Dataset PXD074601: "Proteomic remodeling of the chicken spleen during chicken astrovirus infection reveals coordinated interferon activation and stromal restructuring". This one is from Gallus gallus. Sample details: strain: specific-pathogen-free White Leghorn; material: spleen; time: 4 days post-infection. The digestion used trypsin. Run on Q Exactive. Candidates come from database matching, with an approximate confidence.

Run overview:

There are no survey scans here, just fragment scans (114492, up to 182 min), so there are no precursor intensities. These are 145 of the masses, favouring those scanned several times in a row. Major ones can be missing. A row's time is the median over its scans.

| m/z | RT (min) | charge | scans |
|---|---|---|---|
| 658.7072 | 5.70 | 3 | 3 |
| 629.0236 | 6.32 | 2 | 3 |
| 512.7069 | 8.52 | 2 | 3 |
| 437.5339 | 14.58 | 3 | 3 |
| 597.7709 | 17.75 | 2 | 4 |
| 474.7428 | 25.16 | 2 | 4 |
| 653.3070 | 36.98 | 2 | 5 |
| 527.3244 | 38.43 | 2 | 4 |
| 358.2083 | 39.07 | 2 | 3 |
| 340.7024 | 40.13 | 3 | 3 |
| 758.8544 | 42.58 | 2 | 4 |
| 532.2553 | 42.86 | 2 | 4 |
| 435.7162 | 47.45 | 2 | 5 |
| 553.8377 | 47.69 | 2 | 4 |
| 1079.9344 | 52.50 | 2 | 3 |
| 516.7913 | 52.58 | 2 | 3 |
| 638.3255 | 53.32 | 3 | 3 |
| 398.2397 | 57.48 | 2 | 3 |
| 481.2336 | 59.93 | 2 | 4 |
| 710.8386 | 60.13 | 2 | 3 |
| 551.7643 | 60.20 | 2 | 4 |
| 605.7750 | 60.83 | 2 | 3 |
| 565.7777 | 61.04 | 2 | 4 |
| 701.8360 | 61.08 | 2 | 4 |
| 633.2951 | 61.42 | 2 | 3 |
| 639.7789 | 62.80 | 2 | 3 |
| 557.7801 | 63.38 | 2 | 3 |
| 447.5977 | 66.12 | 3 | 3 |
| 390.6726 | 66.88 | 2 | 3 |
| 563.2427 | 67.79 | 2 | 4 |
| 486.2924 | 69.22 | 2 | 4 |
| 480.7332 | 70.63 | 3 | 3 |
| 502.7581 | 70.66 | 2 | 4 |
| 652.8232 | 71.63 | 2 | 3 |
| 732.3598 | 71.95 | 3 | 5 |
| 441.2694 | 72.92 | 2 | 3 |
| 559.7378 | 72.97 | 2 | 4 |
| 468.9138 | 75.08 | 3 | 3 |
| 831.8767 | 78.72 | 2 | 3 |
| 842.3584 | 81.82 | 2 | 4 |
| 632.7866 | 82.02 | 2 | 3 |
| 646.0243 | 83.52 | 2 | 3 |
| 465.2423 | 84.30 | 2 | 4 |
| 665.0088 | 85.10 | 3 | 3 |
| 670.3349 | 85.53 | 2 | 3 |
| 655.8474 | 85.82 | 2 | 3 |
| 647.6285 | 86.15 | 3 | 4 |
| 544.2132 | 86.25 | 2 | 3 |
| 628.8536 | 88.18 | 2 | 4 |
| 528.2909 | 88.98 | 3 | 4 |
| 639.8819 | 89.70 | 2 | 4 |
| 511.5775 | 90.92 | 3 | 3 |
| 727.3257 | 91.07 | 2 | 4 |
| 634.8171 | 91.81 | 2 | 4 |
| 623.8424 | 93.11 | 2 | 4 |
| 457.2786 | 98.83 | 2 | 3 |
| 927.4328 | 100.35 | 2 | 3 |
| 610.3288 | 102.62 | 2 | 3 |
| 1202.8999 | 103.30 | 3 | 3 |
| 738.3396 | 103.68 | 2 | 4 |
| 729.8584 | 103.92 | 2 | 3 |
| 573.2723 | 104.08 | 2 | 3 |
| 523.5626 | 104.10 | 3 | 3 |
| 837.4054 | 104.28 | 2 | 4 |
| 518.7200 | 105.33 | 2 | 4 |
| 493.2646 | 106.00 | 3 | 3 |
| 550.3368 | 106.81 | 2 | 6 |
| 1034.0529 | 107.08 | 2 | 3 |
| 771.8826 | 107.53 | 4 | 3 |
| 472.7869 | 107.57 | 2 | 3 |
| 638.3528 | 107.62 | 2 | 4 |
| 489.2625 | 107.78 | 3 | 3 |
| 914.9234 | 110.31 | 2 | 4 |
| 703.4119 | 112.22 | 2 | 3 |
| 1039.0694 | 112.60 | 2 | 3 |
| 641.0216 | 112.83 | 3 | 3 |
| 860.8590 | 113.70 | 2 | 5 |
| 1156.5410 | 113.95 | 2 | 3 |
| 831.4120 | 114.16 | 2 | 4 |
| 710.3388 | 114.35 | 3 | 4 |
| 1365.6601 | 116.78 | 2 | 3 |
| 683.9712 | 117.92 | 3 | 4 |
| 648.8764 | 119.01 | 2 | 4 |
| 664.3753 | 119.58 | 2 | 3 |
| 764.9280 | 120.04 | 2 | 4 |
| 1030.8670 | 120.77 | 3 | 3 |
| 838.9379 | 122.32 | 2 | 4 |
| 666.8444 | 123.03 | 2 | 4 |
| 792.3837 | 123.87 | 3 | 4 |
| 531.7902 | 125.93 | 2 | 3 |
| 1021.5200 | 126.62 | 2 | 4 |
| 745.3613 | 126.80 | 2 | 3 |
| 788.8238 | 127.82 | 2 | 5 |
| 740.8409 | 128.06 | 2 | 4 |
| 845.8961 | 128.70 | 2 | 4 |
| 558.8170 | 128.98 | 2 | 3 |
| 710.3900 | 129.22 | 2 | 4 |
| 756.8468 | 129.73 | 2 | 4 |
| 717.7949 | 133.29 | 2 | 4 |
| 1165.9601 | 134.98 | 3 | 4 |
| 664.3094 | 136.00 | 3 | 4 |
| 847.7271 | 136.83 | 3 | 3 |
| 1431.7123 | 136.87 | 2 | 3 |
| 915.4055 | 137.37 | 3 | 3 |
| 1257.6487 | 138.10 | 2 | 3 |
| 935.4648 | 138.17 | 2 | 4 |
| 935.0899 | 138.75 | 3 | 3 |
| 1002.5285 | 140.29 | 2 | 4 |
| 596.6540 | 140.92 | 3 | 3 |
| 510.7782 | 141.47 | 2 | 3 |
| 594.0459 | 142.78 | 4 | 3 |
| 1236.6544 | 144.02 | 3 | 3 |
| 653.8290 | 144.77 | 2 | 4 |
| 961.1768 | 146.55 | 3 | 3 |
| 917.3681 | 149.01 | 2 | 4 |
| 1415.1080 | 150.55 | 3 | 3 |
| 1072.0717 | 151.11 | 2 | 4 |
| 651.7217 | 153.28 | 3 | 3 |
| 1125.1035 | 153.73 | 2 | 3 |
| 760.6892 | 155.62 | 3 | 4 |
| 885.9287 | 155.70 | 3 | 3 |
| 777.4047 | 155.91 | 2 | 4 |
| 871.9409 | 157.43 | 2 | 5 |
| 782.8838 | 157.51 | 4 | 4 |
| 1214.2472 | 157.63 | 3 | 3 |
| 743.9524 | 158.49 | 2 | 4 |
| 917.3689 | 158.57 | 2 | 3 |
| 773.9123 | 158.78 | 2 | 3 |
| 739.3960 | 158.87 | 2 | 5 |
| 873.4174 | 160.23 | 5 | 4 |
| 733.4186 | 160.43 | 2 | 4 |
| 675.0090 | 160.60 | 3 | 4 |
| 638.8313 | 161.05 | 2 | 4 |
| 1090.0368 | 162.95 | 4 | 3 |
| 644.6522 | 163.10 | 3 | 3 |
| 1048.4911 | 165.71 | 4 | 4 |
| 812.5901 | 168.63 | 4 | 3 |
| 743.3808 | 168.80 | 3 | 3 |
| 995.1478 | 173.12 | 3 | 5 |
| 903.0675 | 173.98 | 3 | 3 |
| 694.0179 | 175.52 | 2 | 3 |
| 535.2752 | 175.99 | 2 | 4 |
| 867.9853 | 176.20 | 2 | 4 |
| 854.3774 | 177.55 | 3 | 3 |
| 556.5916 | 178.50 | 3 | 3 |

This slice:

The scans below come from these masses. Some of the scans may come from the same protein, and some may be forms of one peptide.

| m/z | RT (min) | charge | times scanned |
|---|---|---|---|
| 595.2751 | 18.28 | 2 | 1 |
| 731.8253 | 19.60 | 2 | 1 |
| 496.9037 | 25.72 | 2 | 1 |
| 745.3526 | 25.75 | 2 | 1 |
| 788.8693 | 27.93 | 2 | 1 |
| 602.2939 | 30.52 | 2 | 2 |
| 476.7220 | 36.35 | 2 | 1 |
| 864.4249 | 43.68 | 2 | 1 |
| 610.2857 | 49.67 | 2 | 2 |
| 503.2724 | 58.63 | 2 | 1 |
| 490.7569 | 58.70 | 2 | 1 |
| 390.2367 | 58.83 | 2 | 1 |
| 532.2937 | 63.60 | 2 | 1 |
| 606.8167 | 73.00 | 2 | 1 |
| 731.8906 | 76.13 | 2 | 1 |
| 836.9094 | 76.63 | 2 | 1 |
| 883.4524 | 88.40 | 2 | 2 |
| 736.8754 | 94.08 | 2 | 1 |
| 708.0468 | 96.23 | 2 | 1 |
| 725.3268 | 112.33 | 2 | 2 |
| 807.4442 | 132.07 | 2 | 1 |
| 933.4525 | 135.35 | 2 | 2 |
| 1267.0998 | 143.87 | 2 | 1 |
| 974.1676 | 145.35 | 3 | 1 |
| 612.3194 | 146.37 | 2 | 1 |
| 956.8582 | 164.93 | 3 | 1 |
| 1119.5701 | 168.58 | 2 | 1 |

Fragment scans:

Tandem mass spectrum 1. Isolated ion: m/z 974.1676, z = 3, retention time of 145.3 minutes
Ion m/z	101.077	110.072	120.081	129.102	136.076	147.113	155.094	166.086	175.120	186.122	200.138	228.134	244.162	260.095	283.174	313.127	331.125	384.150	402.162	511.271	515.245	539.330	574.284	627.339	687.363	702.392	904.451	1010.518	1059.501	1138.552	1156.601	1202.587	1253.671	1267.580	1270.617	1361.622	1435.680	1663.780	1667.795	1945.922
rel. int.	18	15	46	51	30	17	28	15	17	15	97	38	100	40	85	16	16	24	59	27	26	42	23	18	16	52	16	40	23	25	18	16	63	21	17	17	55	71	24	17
Matched peaks:
147.113	y1
244.162	y2
574.284	y6
687.363	y7
1156.601	y12
1253.671	y13
627.339	y13++
228.134	b2
1270.617	b10
1667.795	b14
129.102	y1-H2O
1138.552	b9-NH3
200.138	a2
331.125	int(GGTD)
120.081	immonium F
136.076	immonium Y
First choice: NIFSFYLNRDPTAQPGGELLLGGTDPK (prob. 90%)
From: Cathepsin D (CTSD, Q05744)

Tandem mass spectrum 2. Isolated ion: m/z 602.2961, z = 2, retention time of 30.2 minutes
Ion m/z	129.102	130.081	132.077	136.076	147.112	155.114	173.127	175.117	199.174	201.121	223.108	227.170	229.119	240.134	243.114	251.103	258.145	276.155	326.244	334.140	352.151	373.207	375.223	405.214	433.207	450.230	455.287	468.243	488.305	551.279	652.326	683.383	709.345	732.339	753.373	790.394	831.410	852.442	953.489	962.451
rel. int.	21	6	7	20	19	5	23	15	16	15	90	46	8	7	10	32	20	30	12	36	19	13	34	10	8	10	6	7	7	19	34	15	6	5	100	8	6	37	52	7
Matched peaks:
175.117	y1
450.230	y4
551.279	y5
652.326	y6
753.373	y7
852.442	y8
953.489	y9
251.103	b2
352.151	b3
468.243	y9-H2O++
334.140	b3-H2O
433.207	b4-H2O
223.108	a2
173.127	int(TV-CO)
201.121	int(TV)
136.076	immonium Y
First choice: SYTVTTTSSTR (prob. 99%)
From: Keratin, type II cytoskeletal cochleal (O93532) (or a close relative)

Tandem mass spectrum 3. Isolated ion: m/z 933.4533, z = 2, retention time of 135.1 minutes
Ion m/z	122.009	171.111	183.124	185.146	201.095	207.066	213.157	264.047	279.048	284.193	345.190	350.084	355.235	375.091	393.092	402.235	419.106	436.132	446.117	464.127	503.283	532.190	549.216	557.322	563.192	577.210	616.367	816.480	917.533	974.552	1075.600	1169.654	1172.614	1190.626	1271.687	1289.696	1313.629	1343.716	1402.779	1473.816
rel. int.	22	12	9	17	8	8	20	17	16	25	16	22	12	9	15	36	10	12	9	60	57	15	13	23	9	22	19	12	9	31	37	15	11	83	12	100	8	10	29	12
Matched peaks:
402.235	y4
503.283	y5
616.367	y6
816.480	y8
917.533	y9
974.552	y10
1075.600	y11
1190.626	y12
1289.696	y13
1402.779	y14
1473.816	y15
264.047	b3
393.092	b4
464.127	b5
577.210	b6
1172.614	y12-H2O
1271.687	y13-H2O
446.117	b5-H2O
436.132	a5
549.216	a6
279.048	int(C[Methylthio]E)
350.084	int(C[Methylthio]EA)
First choice: GGC[Methylthio]EAIVDTGTSLITGPTK (prob. 99%)
From: Cathepsin D (CTSD, Q05744)

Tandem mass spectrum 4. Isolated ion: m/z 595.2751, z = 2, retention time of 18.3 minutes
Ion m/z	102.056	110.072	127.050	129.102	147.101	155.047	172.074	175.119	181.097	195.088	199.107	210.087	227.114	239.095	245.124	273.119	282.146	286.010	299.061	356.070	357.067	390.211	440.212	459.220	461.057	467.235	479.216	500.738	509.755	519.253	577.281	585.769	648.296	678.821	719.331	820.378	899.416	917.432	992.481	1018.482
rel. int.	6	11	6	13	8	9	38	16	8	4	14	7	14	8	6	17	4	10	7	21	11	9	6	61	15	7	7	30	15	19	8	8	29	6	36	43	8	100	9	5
Matched peaks:
175.119	y1
390.211	y3
519.253	y4
648.296	y5
719.331	y6
820.378	y7
917.432	y8
459.220	y8++
1018.482	y9
172.074	b2
273.119	b3
899.416	y8-H2O
500.738	y9-H2O++
155.047	b2-NH3
245.124	a3
181.097	int(TP-H2O)
199.107	int(TP)
102.056	immonium E
First choice: GNTPTAEEQSR (prob. 99%)
From: Protein 4.1 (EPB41, A0A8V0Z185)

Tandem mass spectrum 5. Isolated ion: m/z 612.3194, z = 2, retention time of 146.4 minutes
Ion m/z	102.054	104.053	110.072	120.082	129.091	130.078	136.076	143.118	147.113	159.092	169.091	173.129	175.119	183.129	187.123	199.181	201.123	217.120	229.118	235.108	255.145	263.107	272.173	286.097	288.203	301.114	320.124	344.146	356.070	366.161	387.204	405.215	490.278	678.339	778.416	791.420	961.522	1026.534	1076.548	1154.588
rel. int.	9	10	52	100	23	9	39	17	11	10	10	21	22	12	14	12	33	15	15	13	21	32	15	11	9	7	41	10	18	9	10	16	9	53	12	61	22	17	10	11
Matched peaks:
175.119	y1
272.173	y2
490.278	y4
678.339	y6
791.420	y7
961.522	y9
1076.548	y10
263.107	b2
320.124	b3
255.145	y2-NH3
235.108	a2
104.053	immonium M
120.082	immonium F
First choice: FDGILGMAFPR (prob. 90%)
From: Cathepsin D (CTSD, Q05744)

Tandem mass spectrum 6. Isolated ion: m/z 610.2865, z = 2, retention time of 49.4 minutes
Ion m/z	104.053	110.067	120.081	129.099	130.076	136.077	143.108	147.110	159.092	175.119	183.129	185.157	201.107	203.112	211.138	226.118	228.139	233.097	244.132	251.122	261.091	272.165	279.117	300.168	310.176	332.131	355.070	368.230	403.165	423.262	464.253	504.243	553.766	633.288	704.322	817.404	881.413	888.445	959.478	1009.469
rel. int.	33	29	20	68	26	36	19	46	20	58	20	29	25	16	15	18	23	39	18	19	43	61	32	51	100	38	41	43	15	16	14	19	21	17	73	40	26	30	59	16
Matched peaks:
175.119	y1
504.243	y4
633.288	y5
704.322	y6
817.404	y7
888.445	y8
959.478	y9
261.091	b2
332.131	b3
403.165	b4
233.097	a2
104.053	immonium M
First choice: MEAAIAEAEER (prob. 99%)
From: Keratin, type II cytoskeletal cochleal (O93532) (or a close relative)

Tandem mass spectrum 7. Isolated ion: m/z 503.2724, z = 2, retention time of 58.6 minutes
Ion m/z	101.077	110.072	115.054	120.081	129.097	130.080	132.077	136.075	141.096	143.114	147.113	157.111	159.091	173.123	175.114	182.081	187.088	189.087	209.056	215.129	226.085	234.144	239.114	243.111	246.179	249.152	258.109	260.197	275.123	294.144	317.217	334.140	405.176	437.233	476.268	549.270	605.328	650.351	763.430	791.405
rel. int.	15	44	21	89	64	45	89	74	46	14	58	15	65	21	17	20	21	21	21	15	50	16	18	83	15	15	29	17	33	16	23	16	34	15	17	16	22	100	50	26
Matched peaks:
147.113	y1
246.179	y2
317.217	y3
650.351	y6
763.430	y7
243.111	b2
226.085	b2-NH3
258.109	int(GEA)
334.140	int(FGE)
405.176	int(FGEA)
120.081	immonium F
First choice: NQIFGEAVK (prob. 99%)
From: Cathepsin D (CTSD, Q05744)

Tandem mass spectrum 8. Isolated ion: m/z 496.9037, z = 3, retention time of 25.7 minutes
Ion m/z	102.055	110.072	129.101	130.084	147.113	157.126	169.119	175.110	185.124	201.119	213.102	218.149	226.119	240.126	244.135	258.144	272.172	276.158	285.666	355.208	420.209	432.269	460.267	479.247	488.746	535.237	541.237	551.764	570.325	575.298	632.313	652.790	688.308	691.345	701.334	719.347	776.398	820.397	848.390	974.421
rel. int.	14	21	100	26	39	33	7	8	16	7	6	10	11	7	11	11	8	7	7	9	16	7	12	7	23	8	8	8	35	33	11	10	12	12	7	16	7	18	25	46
Matched peaks:
147.113	y1
218.149	y2
355.208	y3
974.421	y8
551.764	y9++
652.790	y11++
688.308	y12++
258.144	b5++
129.101	y1-H2O
102.055	immonium E
110.072	immonium H
First choice: LASDKPDDYEHAK (prob. 99%)
From: mRNA (guanine-N(7))-methyltransferase (RNMT, A0A8V0XB54)

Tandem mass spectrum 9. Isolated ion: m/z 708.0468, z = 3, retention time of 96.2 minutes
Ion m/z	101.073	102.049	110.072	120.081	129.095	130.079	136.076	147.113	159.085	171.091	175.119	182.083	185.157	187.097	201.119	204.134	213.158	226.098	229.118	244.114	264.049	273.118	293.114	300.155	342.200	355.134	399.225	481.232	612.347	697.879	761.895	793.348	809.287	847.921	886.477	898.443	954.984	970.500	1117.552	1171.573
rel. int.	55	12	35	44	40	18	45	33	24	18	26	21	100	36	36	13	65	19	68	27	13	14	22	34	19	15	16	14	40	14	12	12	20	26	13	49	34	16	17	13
Matched peaks:
147.113	y1
761.895	y14++
847.921	y16++
898.443	y17++
954.984	y18++
213.158	b2
110.072	immonium H
First choice: IVITGDADVDHDQVLAQAIK selected as M+1 (prob. 90%)
From: Protein 4.1 (EPB41, A0A8V0Z185)

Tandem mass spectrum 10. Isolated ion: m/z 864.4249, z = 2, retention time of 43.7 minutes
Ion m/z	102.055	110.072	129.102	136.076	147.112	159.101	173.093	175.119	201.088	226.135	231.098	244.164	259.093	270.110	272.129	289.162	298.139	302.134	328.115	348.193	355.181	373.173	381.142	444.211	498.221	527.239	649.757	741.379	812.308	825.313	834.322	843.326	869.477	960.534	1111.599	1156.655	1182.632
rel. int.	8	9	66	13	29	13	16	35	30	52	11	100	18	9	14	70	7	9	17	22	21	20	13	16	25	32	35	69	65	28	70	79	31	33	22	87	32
Matched peaks:
147.112	y1
244.164	y2
741.379	y7
869.477	y8
1111.599	y10
1182.632	y11
259.093	b2
129.102	y1-H2O
328.115	b3-H2O
102.055	a1
231.098	a2
298.139	int(PEA)
498.221	int(PEAAE)
First choice: EESAEAELKPEAAEPK (prob. 90%)
From: Protein 4.1 (EPB41, A0A8V0Z185)

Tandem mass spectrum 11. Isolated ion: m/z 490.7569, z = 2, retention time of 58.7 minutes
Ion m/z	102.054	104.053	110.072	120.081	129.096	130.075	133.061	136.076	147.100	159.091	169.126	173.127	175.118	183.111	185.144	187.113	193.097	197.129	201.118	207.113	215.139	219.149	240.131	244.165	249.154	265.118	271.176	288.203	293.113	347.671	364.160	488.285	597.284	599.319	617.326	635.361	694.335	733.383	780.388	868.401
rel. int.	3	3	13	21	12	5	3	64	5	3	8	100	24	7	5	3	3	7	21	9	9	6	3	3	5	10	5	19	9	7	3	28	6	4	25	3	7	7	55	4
Matched peaks:
175.118	y1
288.203	y2
488.285	y4
617.326	y5
780.388	y6
271.176	y2-NH3
599.319	y5-H2O
183.111	b2-H2O
173.127	a2
265.118	int(YE-CO)
293.113	int(YE)
102.054	immonium E
136.076	immonium Y
First choice: SLYEAELR (prob. 99%)
From: Keratin, type II cytoskeletal cochleal (O93532) (or a close relative)

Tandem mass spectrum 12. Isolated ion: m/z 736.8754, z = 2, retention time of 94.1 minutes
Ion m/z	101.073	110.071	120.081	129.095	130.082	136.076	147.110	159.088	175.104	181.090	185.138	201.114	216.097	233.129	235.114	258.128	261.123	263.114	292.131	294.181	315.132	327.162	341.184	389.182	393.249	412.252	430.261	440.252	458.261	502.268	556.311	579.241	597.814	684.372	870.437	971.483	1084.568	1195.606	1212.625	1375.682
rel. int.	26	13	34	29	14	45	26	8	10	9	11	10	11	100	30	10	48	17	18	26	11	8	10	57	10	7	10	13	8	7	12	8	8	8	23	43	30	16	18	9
Matched peaks:
294.181	y2
393.249	y3
556.311	y4
684.372	y5
870.437	y7
971.483	y8
1084.568	y9
1212.625	y10
1375.682	y11
261.123	b2
389.182	b3
502.268	b4
1195.606	y10-NH3
597.814	y10-H2O++
233.129	a2
292.131	int(YQ)
315.132	int(GEQ)
120.081	immonium F
136.076	immonium Y
First choice: PYQLTGEQYVFK (prob. 99%)
From: Cathepsin D (CTSD, Q05744)

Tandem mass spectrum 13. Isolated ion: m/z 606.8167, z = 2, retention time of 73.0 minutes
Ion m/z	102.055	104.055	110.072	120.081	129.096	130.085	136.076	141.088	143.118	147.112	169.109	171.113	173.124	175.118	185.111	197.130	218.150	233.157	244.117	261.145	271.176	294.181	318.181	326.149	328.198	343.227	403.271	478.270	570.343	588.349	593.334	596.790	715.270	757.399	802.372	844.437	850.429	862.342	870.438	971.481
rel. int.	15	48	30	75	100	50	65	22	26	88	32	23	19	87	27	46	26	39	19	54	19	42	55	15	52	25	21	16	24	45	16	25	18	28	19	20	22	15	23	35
Compared with scan 12, the neutral mass is about 260.12 Da lighter. Shared peaks include scan 12's y2, y7 and y8.
Matched peaks:
147.112	y1
294.181	y2
870.438	y7
971.481	y8
130.085	y1-NH3
802.372	b7-H2O
102.055	immonium E
120.081	immonium F
136.076	immonium Y
First choice: QLTGEQYVFK (prob. 75%)
From: Cathepsin D (CTSD, Q05744), if the peptide is right

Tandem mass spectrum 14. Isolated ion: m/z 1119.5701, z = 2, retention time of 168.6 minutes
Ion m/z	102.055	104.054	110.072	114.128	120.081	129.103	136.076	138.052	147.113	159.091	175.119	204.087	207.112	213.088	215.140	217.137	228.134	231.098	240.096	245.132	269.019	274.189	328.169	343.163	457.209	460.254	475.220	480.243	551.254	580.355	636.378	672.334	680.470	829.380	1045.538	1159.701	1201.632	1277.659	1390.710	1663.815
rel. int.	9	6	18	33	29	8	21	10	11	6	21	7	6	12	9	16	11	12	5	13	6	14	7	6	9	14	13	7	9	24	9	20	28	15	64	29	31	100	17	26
Matched peaks:
147.113	y1
636.378	y5
1277.659	y11
1663.815	y15
245.132	b2
475.220	b4
129.103	y1-H2O
328.169	b3-H2O
457.209	b4-H2O
829.380	b8-H2O
217.137	a2
102.055	immonium E
104.054	immonium M
120.081	immonium F
First choice: MLTEVGSEIPDMNAITQFLK selected as M+1 (prob. 90%)
From: Cathepsin D (CTSD, Q05744)

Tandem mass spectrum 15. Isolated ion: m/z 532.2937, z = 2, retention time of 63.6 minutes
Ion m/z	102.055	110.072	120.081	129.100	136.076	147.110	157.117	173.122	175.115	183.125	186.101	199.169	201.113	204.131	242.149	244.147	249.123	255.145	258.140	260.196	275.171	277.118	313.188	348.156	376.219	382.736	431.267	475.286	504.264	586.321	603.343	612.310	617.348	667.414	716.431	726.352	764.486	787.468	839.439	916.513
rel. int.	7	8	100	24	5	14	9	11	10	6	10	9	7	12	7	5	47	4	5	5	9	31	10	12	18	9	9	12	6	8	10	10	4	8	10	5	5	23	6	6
Matched peaks:
275.171	y3
376.219	y4
475.286	y5
603.343	y6
716.431	y7
787.468	y8
916.513	y9
277.118	b2
348.156	b3
586.321	y6-NH3
249.123	a2
242.149	int(LQ)
313.188	int(ALQ)
102.055	immonium E
120.081	immonium F
First choice: FEALQVTAGK (prob. 99%)
From: Keratin, type II cytoskeletal cochleal (O93532) (or a close relative)

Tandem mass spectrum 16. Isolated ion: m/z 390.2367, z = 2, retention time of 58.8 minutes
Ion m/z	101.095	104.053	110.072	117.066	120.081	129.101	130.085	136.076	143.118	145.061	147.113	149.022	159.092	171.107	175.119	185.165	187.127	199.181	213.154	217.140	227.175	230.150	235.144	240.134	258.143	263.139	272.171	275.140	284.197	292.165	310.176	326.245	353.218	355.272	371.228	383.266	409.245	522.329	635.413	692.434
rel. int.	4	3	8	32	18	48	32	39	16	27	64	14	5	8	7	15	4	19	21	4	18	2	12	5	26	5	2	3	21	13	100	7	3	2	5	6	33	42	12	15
Matched peaks:
147.113	y1
310.176	y2
409.245	y3
522.329	y4
635.413	y5
692.434	y6
145.061	b2
258.143	b3
371.228	b4
129.101	y1-H2O
130.085	y1-NH3
292.165	y2-H2O
240.134	b3-H2O
353.218	b4-H2O
117.066	a2
230.150	a3
199.181	int(LL-CO)
227.175	int(LL)
235.144	int(VY-CO)
263.139	int(VY)
284.197	int(GLL)
326.245	int(LLV)
383.266	int(GLLV)
136.076	immonium Y
First choice: SGLLVYK (prob. 99%)
From: Protein 4.1 (EPB41, A0A8V0Z185)

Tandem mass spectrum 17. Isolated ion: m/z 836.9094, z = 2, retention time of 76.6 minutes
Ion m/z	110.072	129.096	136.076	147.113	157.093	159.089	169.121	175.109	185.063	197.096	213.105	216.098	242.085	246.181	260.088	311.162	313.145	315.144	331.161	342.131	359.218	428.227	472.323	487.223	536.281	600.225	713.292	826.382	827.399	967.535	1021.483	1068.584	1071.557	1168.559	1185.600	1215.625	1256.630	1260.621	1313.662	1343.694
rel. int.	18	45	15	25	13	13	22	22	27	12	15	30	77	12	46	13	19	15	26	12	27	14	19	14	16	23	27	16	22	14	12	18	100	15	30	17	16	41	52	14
Matched peaks:
147.113	y1
246.181	y2
1071.557	y9
536.281	y9++
1185.600	y10
1256.630	y11
1313.662	y12
260.088	b3
827.399	precursor-H2O++
342.131	int(PDE)
First choice: DSGVGANPDEEEILVK selected as M+1 (prob. 90%)
From: Protein 4.1 (EPB41, A0A8V0Z185)

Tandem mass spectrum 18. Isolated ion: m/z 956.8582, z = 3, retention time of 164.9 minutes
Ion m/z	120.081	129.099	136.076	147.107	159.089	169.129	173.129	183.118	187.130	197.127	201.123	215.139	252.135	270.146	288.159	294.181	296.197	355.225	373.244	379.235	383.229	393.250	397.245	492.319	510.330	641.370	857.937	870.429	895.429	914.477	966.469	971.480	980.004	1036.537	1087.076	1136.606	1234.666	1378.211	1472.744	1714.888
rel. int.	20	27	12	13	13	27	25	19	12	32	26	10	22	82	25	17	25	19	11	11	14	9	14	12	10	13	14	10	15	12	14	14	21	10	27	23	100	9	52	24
Compared with scan 12, the neutral mass is about 1395.82 Da heavier. Shared peaks include scan 12's y2, y3, y7 and y8.
Matched peaks:
294.181	y2
393.250	y3
197.127	y3++
870.429	y7
971.480	y8
1472.744	y12
1714.888	y15
857.937	y15++
914.477	y16++
980.004	y17++
1036.537	y18++
1087.076	y19++
1136.606	y20++
1234.666	y22++
201.123	b2
288.159	b3
270.146	b3-H2O
383.229	b4-H2O
173.129	a2
215.139	int(TL)
296.197	int(PVV)
397.245	int(SLPV)
510.330	int(PVVTL)
641.370	int(PVVTLM)
120.081	immonium F
136.076	immonium Y
First choice: ISSLPVVTLMLGGKPYQLTGEQYVFK (prob. 99%)
From: Cathepsin D (CTSD, Q05744)

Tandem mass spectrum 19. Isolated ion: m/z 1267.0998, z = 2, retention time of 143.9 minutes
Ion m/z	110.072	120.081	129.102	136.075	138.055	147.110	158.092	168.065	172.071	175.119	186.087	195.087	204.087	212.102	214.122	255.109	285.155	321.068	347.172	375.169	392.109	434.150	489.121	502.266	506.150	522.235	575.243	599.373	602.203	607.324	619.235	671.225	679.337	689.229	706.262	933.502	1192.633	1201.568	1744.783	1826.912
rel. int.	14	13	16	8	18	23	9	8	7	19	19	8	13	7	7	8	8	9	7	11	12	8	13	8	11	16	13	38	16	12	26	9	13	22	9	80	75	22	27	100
Matched peaks:
933.502	y8
1192.633	y11
1826.912	y17
186.087	b2
392.109	b4
506.150	b5
619.235	b6
706.262	b7
129.102	y1-H2O
489.121	b5-NH3
602.203	b6-NH3
689.229	b7-NH3
158.092	a2
172.071	int(GN)
212.102	int(PN)
285.155	int(GNL)
321.068	int(C[Methylthio]GN)
375.169	int(PGGY)
434.150	int(C[Methylthio]GNL)
522.235	int(PGGYF)
575.243	int(PNSFE)
120.081	immonium F
136.075	immonium Y
First choice: NAC[Methylthio]GNLSPGGYFIGTTPNSFELVK selected as M+1 (prob. 90%)
From: mRNA (guanine-N(7))-methyltransferase (RNMT, A0A8V0XB54)

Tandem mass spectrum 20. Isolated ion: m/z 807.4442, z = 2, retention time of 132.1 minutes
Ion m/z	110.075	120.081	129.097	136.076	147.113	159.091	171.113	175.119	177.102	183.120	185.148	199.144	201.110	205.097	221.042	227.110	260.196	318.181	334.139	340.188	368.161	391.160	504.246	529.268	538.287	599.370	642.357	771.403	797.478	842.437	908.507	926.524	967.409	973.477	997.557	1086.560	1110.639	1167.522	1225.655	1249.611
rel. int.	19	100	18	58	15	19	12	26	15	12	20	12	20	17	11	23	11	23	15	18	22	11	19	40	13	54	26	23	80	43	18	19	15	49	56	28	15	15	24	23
Matched peaks:
147.113	y1
260.196	y2
797.478	y7
926.524	y8
997.557	y9
1110.639	y10
171.113	b2
318.181	b3
504.246	b5
908.507	y8-H2O
177.102	int(GF-CO)
205.097	int(GF)
334.139	int(FAD)
340.188	int(PEI)
391.160	int(GFAD)
538.287	int(PTPEI)
120.081	immonium F
First choice: LGFADLAEPTPEILK (prob. 99%)
From: Cathepsin D (CTSD, Q05744)

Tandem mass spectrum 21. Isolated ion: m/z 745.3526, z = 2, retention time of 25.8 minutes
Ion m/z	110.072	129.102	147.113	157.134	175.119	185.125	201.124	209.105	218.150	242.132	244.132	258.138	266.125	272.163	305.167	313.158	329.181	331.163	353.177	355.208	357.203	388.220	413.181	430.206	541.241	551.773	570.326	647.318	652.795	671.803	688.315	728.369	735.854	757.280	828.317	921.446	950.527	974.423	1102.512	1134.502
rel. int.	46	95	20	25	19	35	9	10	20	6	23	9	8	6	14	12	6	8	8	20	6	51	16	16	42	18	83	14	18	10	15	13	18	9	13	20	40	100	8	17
Matched peaks:
147.113	y1
218.150	y2
355.208	y3
647.318	y5
974.423	y8
1102.512	y9
652.795	y11++
688.315	y12++
185.125	b2
272.163	b3
1134.502	b10
671.803	b12++
129.102	y1-H2O
201.124	y2-NH3
413.181	b8-NH3++
157.134	a2
735.854	precursor-H2O++
209.105	int(HA)
244.132	int(DK)
331.163	int(SDK)
757.280	int(PDDYEH)
110.072	immonium H
First choice: LASDKPDDYEHAK selected as M+1 (prob. 99%)
From: mRNA (guanine-N(7))-methyltransferase (RNMT, A0A8V0XB54)

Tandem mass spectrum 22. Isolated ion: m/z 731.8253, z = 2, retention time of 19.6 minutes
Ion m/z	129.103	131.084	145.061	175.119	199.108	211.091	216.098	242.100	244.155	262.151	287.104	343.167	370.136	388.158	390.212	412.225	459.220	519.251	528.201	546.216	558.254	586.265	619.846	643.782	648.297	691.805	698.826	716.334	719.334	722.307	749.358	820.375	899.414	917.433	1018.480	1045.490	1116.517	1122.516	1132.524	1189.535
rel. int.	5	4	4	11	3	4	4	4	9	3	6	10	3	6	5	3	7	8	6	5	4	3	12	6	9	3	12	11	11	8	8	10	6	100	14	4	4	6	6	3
Against scan 4, the neutral mass is about 273.10 Da heavier. Recurring here: that scan's y3, y4, y5, y6, y7, y8, y8++ and y9. Shifted by that mass: scan 4's b3 to 546.216 (b6 here).
Matched peaks:
175.119	y1
262.151	y2
390.212	y3
519.251	y4
648.297	y5
719.334	y6
820.375	y7
917.433	y8
459.220	y8++
1018.480	y9
1132.524	y10
1189.535	y11
546.216	b6
899.414	y8-H2O
558.254	y10-NH3++
586.265	y11-H2O++
643.782	y12-H2O++
528.201	b6-H2O
131.084	a2
199.108	int(TP)
216.098	int(NT)
First choice: ASN[Deamidated]GNTPTAEEQSR (prob. 90%)
From: Protein 4.1 (EPB41, A0A8V0Z185)

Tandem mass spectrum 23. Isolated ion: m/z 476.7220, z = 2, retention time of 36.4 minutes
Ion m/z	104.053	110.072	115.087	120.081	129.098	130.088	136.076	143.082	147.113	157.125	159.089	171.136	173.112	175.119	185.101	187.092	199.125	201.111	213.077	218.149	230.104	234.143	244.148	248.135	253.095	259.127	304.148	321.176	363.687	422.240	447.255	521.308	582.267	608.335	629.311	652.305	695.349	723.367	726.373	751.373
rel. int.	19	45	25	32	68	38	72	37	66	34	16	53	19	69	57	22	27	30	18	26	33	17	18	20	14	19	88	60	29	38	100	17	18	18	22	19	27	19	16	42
Matched peaks:
147.113	y1
218.149	y2
422.240	y4
521.308	y5
608.335	y6
723.367	y7
130.088	y1-NH3
120.081	immonium F
First choice: DNDSVGFAK (prob. 99%)
From: Cathepsin D (CTSD, Q05744)

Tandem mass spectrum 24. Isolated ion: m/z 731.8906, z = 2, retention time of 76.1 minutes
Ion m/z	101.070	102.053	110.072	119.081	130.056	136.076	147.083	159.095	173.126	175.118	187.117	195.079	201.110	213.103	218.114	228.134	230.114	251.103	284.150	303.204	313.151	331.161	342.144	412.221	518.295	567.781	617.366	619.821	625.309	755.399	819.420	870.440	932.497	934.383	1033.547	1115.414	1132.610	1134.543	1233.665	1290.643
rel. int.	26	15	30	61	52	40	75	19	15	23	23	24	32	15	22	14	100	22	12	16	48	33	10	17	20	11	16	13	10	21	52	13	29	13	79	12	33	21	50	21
Matched peaks:
518.295	y5
617.366	y6
819.420	y8
932.497	y9
1033.547	y10
1132.610	y11
1233.665	y12
230.114	b2
331.161	b3
313.151	b3-H2O
412.221	b4-H2O
101.070	immonium Q
First choice: TQTVTISDVSNAVK (prob. 99%)
From: Protein 4.1 (EPB41, A0A8V0Z185)

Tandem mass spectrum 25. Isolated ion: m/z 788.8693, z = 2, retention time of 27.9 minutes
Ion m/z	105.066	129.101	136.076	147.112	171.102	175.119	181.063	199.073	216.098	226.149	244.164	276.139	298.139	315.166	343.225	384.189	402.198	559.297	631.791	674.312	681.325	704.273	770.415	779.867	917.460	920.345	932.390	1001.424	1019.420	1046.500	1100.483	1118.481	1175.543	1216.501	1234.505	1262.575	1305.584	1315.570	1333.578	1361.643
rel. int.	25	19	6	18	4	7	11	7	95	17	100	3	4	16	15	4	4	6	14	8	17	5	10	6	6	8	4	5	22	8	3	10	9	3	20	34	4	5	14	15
Matched peaks:
147.112	y1
244.164	y2
917.460	y8
1046.500	y9
1175.543	y10
1262.575	y11
631.791	y11++
1361.643	y12
681.325	y12++
216.098	b2
315.166	b3
402.198	b4
1234.505	b11
1333.578	b12
129.101	y1-H2O
199.073	b2-NH3
298.139	b3-NH3
384.189	b4-H2O
1216.501	b11-H2O
1315.570	b12-H2O
1305.584	a12
779.867	precursor-H2O++
First choice: SQVSEEDKDTDVPK (prob. 99%)
From: Protein 4.1 (EPB41, A0A8V0Z185)

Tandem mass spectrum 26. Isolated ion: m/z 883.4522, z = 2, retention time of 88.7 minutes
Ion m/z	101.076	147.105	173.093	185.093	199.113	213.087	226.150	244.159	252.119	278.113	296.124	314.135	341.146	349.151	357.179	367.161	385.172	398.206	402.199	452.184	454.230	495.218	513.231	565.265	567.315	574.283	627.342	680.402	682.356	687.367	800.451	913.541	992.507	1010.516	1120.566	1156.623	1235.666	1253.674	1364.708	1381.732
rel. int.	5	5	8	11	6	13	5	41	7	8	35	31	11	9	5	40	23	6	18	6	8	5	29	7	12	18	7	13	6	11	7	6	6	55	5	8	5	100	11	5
Relative to scan 1, the neutral mass is about 1154.59 Da lighter. Recurring here: that scan's y6, y7, y12, y13 and y13++.
Matched peaks:
574.283	y6
687.367	y7
800.451	y8
913.541	y9
1156.623	y12
1253.674	y13
627.342	y13++
1381.732	y14
213.087	b2
314.135	b3
385.172	b4
513.231	b5
1235.666	y13-H2O
1364.708	y14-NH3
296.124	b3-H2O
367.161	b4-H2O
495.218	b5-H2O
185.093	a2
357.179	a4
173.093	int(TA)
341.146	int(PGGE)
398.206	int(PTAQ)
454.230	int(PGGEL)
567.315	int(PGGELL)
First choice: DPTAQPGGELLLGGTDPK (prob. 99%)
From: Cathepsin D (CTSD, Q05744)

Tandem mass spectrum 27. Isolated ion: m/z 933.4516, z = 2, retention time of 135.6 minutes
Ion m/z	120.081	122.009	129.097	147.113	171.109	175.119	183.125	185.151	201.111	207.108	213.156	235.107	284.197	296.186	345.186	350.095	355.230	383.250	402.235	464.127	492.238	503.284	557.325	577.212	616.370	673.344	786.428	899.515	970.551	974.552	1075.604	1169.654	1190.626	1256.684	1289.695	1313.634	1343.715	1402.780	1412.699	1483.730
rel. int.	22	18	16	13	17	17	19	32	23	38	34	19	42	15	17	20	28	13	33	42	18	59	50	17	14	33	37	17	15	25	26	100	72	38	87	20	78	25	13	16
Same precursor as scan 3. Recurring here: that scan's y4, y5, y6, y10, y11, y12, y13 and y14.
Matched peaks:
147.113	y1
402.235	y4
503.284	y5
616.370	y6
974.552	y10
1075.604	y11
1190.626	y12
1289.695	y13
1402.780	y14
464.127	b5
577.212	b6
899.515	y9-H2O
284.197	int(AIV)
First choice: GGC[Methylthio]EAIVDTGTSLITGPTK (prob. 99%)
From: Cathepsin D (CTSD, Q05744)

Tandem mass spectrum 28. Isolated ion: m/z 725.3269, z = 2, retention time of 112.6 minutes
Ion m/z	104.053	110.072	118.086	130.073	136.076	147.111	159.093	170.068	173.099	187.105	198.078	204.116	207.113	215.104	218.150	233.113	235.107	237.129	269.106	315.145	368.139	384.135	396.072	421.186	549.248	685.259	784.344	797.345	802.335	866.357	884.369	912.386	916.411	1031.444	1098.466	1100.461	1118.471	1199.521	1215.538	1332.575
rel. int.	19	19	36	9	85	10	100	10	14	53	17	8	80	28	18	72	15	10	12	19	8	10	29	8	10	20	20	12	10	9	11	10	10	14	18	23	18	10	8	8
Matched peaks:
118.086	y1
233.113	y2
802.335	y7
1215.538	y10
235.107	b2
421.186	b3
549.248	b4
916.411	b7
1031.444	b8
1118.471	b9
1332.575	b11
215.104	y2-H2O
784.344	y7-H2O
1100.461	b9-H2O
1199.521	b10-H2O
207.113	a2
269.106	int(HM)
315.145	int(WQ)
384.135	int(HMD)
104.053	immonium M
110.072	immonium H
136.076	immonium Y
159.093	immonium W
First choice: AYWQVHMDSVDV (prob. 99%)
From: Cathepsin D (CTSD, Q05744)

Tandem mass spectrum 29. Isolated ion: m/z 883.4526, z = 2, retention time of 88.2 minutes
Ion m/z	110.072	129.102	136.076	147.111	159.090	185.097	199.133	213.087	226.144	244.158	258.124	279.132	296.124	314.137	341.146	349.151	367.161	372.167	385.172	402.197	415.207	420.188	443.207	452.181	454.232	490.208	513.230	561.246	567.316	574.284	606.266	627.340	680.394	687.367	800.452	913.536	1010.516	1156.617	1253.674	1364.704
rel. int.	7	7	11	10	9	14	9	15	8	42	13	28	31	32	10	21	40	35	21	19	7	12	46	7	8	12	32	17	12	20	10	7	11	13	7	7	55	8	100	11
Same precursor as scan 26. The peaks in common include scan 26's b5, y6, y7, y8, y9, y12, y13 and y13++.
Matched peaks:
147.111	y1
574.284	y6
687.367	y7
800.452	y8
913.536	y9
1156.617	y12
1253.674	y13
627.340	y13++
213.087	b2
314.137	b3
385.172	b4
513.230	b5
129.102	y1-H2O
1364.704	y14-NH3
296.124	b3-H2O
367.161	b4-H2O
341.146	int(PGGE)
454.232	int(PGGEL)
567.316	int(PGGELL)
First choice: DPTAQPGGELLLGGTDPK (prob. 99%)
From: Cathepsin D (CTSD, Q05744)

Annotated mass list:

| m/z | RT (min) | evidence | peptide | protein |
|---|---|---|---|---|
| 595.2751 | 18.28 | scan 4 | GNTPTAEEQSR | EPB41 |
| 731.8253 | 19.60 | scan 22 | ASN[Deamidated]GNTPTAEEQSR | EPB41 |
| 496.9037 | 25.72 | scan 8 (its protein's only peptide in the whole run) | LASDKPDDYEHAK | RNMT (rests on one peptide) |
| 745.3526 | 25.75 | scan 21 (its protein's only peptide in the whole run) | LASDKPDDYEHAK selected as M+1 | RNMT (rests on one peptide) |
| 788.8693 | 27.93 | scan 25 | SQVSEEDKDTDVPK | EPB41 |
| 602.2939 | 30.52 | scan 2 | SYTVTTTSSTR | Keratin, type II cytoskeletal cochleal (O93532) (or a close relative) |
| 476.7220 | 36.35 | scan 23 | DNDSVGFAK | CTSD |
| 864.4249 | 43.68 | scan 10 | EESAEAELKPEAAEPK | EPB41 |
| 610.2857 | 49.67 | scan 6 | MEAAIAEAEER | Keratin, type II cytoskeletal cochleal (O93532) (or a close relative) |
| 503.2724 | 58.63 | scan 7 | NQIFGEAVK | CTSD |
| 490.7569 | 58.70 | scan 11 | SLYEAELR | Keratin, type II cytoskeletal cochleal (O93532) (or a close relative) |
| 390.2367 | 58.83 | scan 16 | SGLLVYK | EPB41 |
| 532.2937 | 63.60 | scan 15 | FEALQVTAGK | Keratin, type II cytoskeletal cochleal (O93532) (or a close relative) |
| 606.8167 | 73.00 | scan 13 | QLTGEQYVFK (uncertain) | CTSD, if the peptide is right |
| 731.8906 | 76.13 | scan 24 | TQTVTISDVSNAVK | EPB41 |
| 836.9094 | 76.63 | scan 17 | DSGVGANPDEEEILVK selected as M+1 | EPB41 |
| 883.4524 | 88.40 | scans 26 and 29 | DPTAQPGGELLLGGTDPK | CTSD |
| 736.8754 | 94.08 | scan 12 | PYQLTGEQYVFK | CTSD |
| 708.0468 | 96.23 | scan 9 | IVITGDADVDHDQVLAQAIK selected as M+1 | EPB41 |
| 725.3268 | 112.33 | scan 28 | AYWQVHMDSVDV | CTSD |
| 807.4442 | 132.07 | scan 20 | LGFADLAEPTPEILK | CTSD |
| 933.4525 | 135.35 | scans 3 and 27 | GGC[Methylthio]EAIVDTGTSLITGPTK | CTSD |
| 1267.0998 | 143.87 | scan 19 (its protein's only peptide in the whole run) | NAC[Methylthio]GNLSPGGYFIGTTPNSFELVK selected as M+1 | RNMT (rests on one peptide) |
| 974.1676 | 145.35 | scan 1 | NIFSFYLNRDPTAQPGGELLLGGTDPK | CTSD |
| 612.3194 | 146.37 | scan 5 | FDGILGMAFPR | CTSD |
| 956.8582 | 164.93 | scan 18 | ISSLPVVTLMLGGKPYQLTGEQYVFK | CTSD |
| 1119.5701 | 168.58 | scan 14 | MLTEVGSEIPDMNAITQFLK selected as M+1 | CTSD |

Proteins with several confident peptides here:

- Scans 1, 3, 5, 7, 12, 14, 18, 20, 23, 26, 27, 28 and 29: 11 peptides of Cathepsin D (CTSD, Q05744). These scans cover residues 35-54, 57-71, 164-172, 183-193, 215-241, 256-267, 276-294, 320-345 and 388-396 of its 398 residues. Scan 13 may belong here too.
- Scans 2, 6, 11 and 15: 4 peptides of Keratin, type II cytoskeletal cochleal (O93532). These scans cover residues 249-256, 309-318, 354-364 and 478-488 of its 492 residues.
- Scans 4, 9, 10, 16, 17, 22, 24 and 25: 8 peptides of Protein 4.1 (EPB41, A0A8V0Z185). These scans cover residues 45-58, 82-95, 103-118, 172-187, 413-419, 872-885 and 958-977 of its 1002 residues.
- Scans 8, 19 and 21: 2 peptides of mRNA (guanine-N(7))-methyltransferase (RNMT, A0A8V0XB54). These scans cover residues 57-80 and 183-195 of its 230 residues.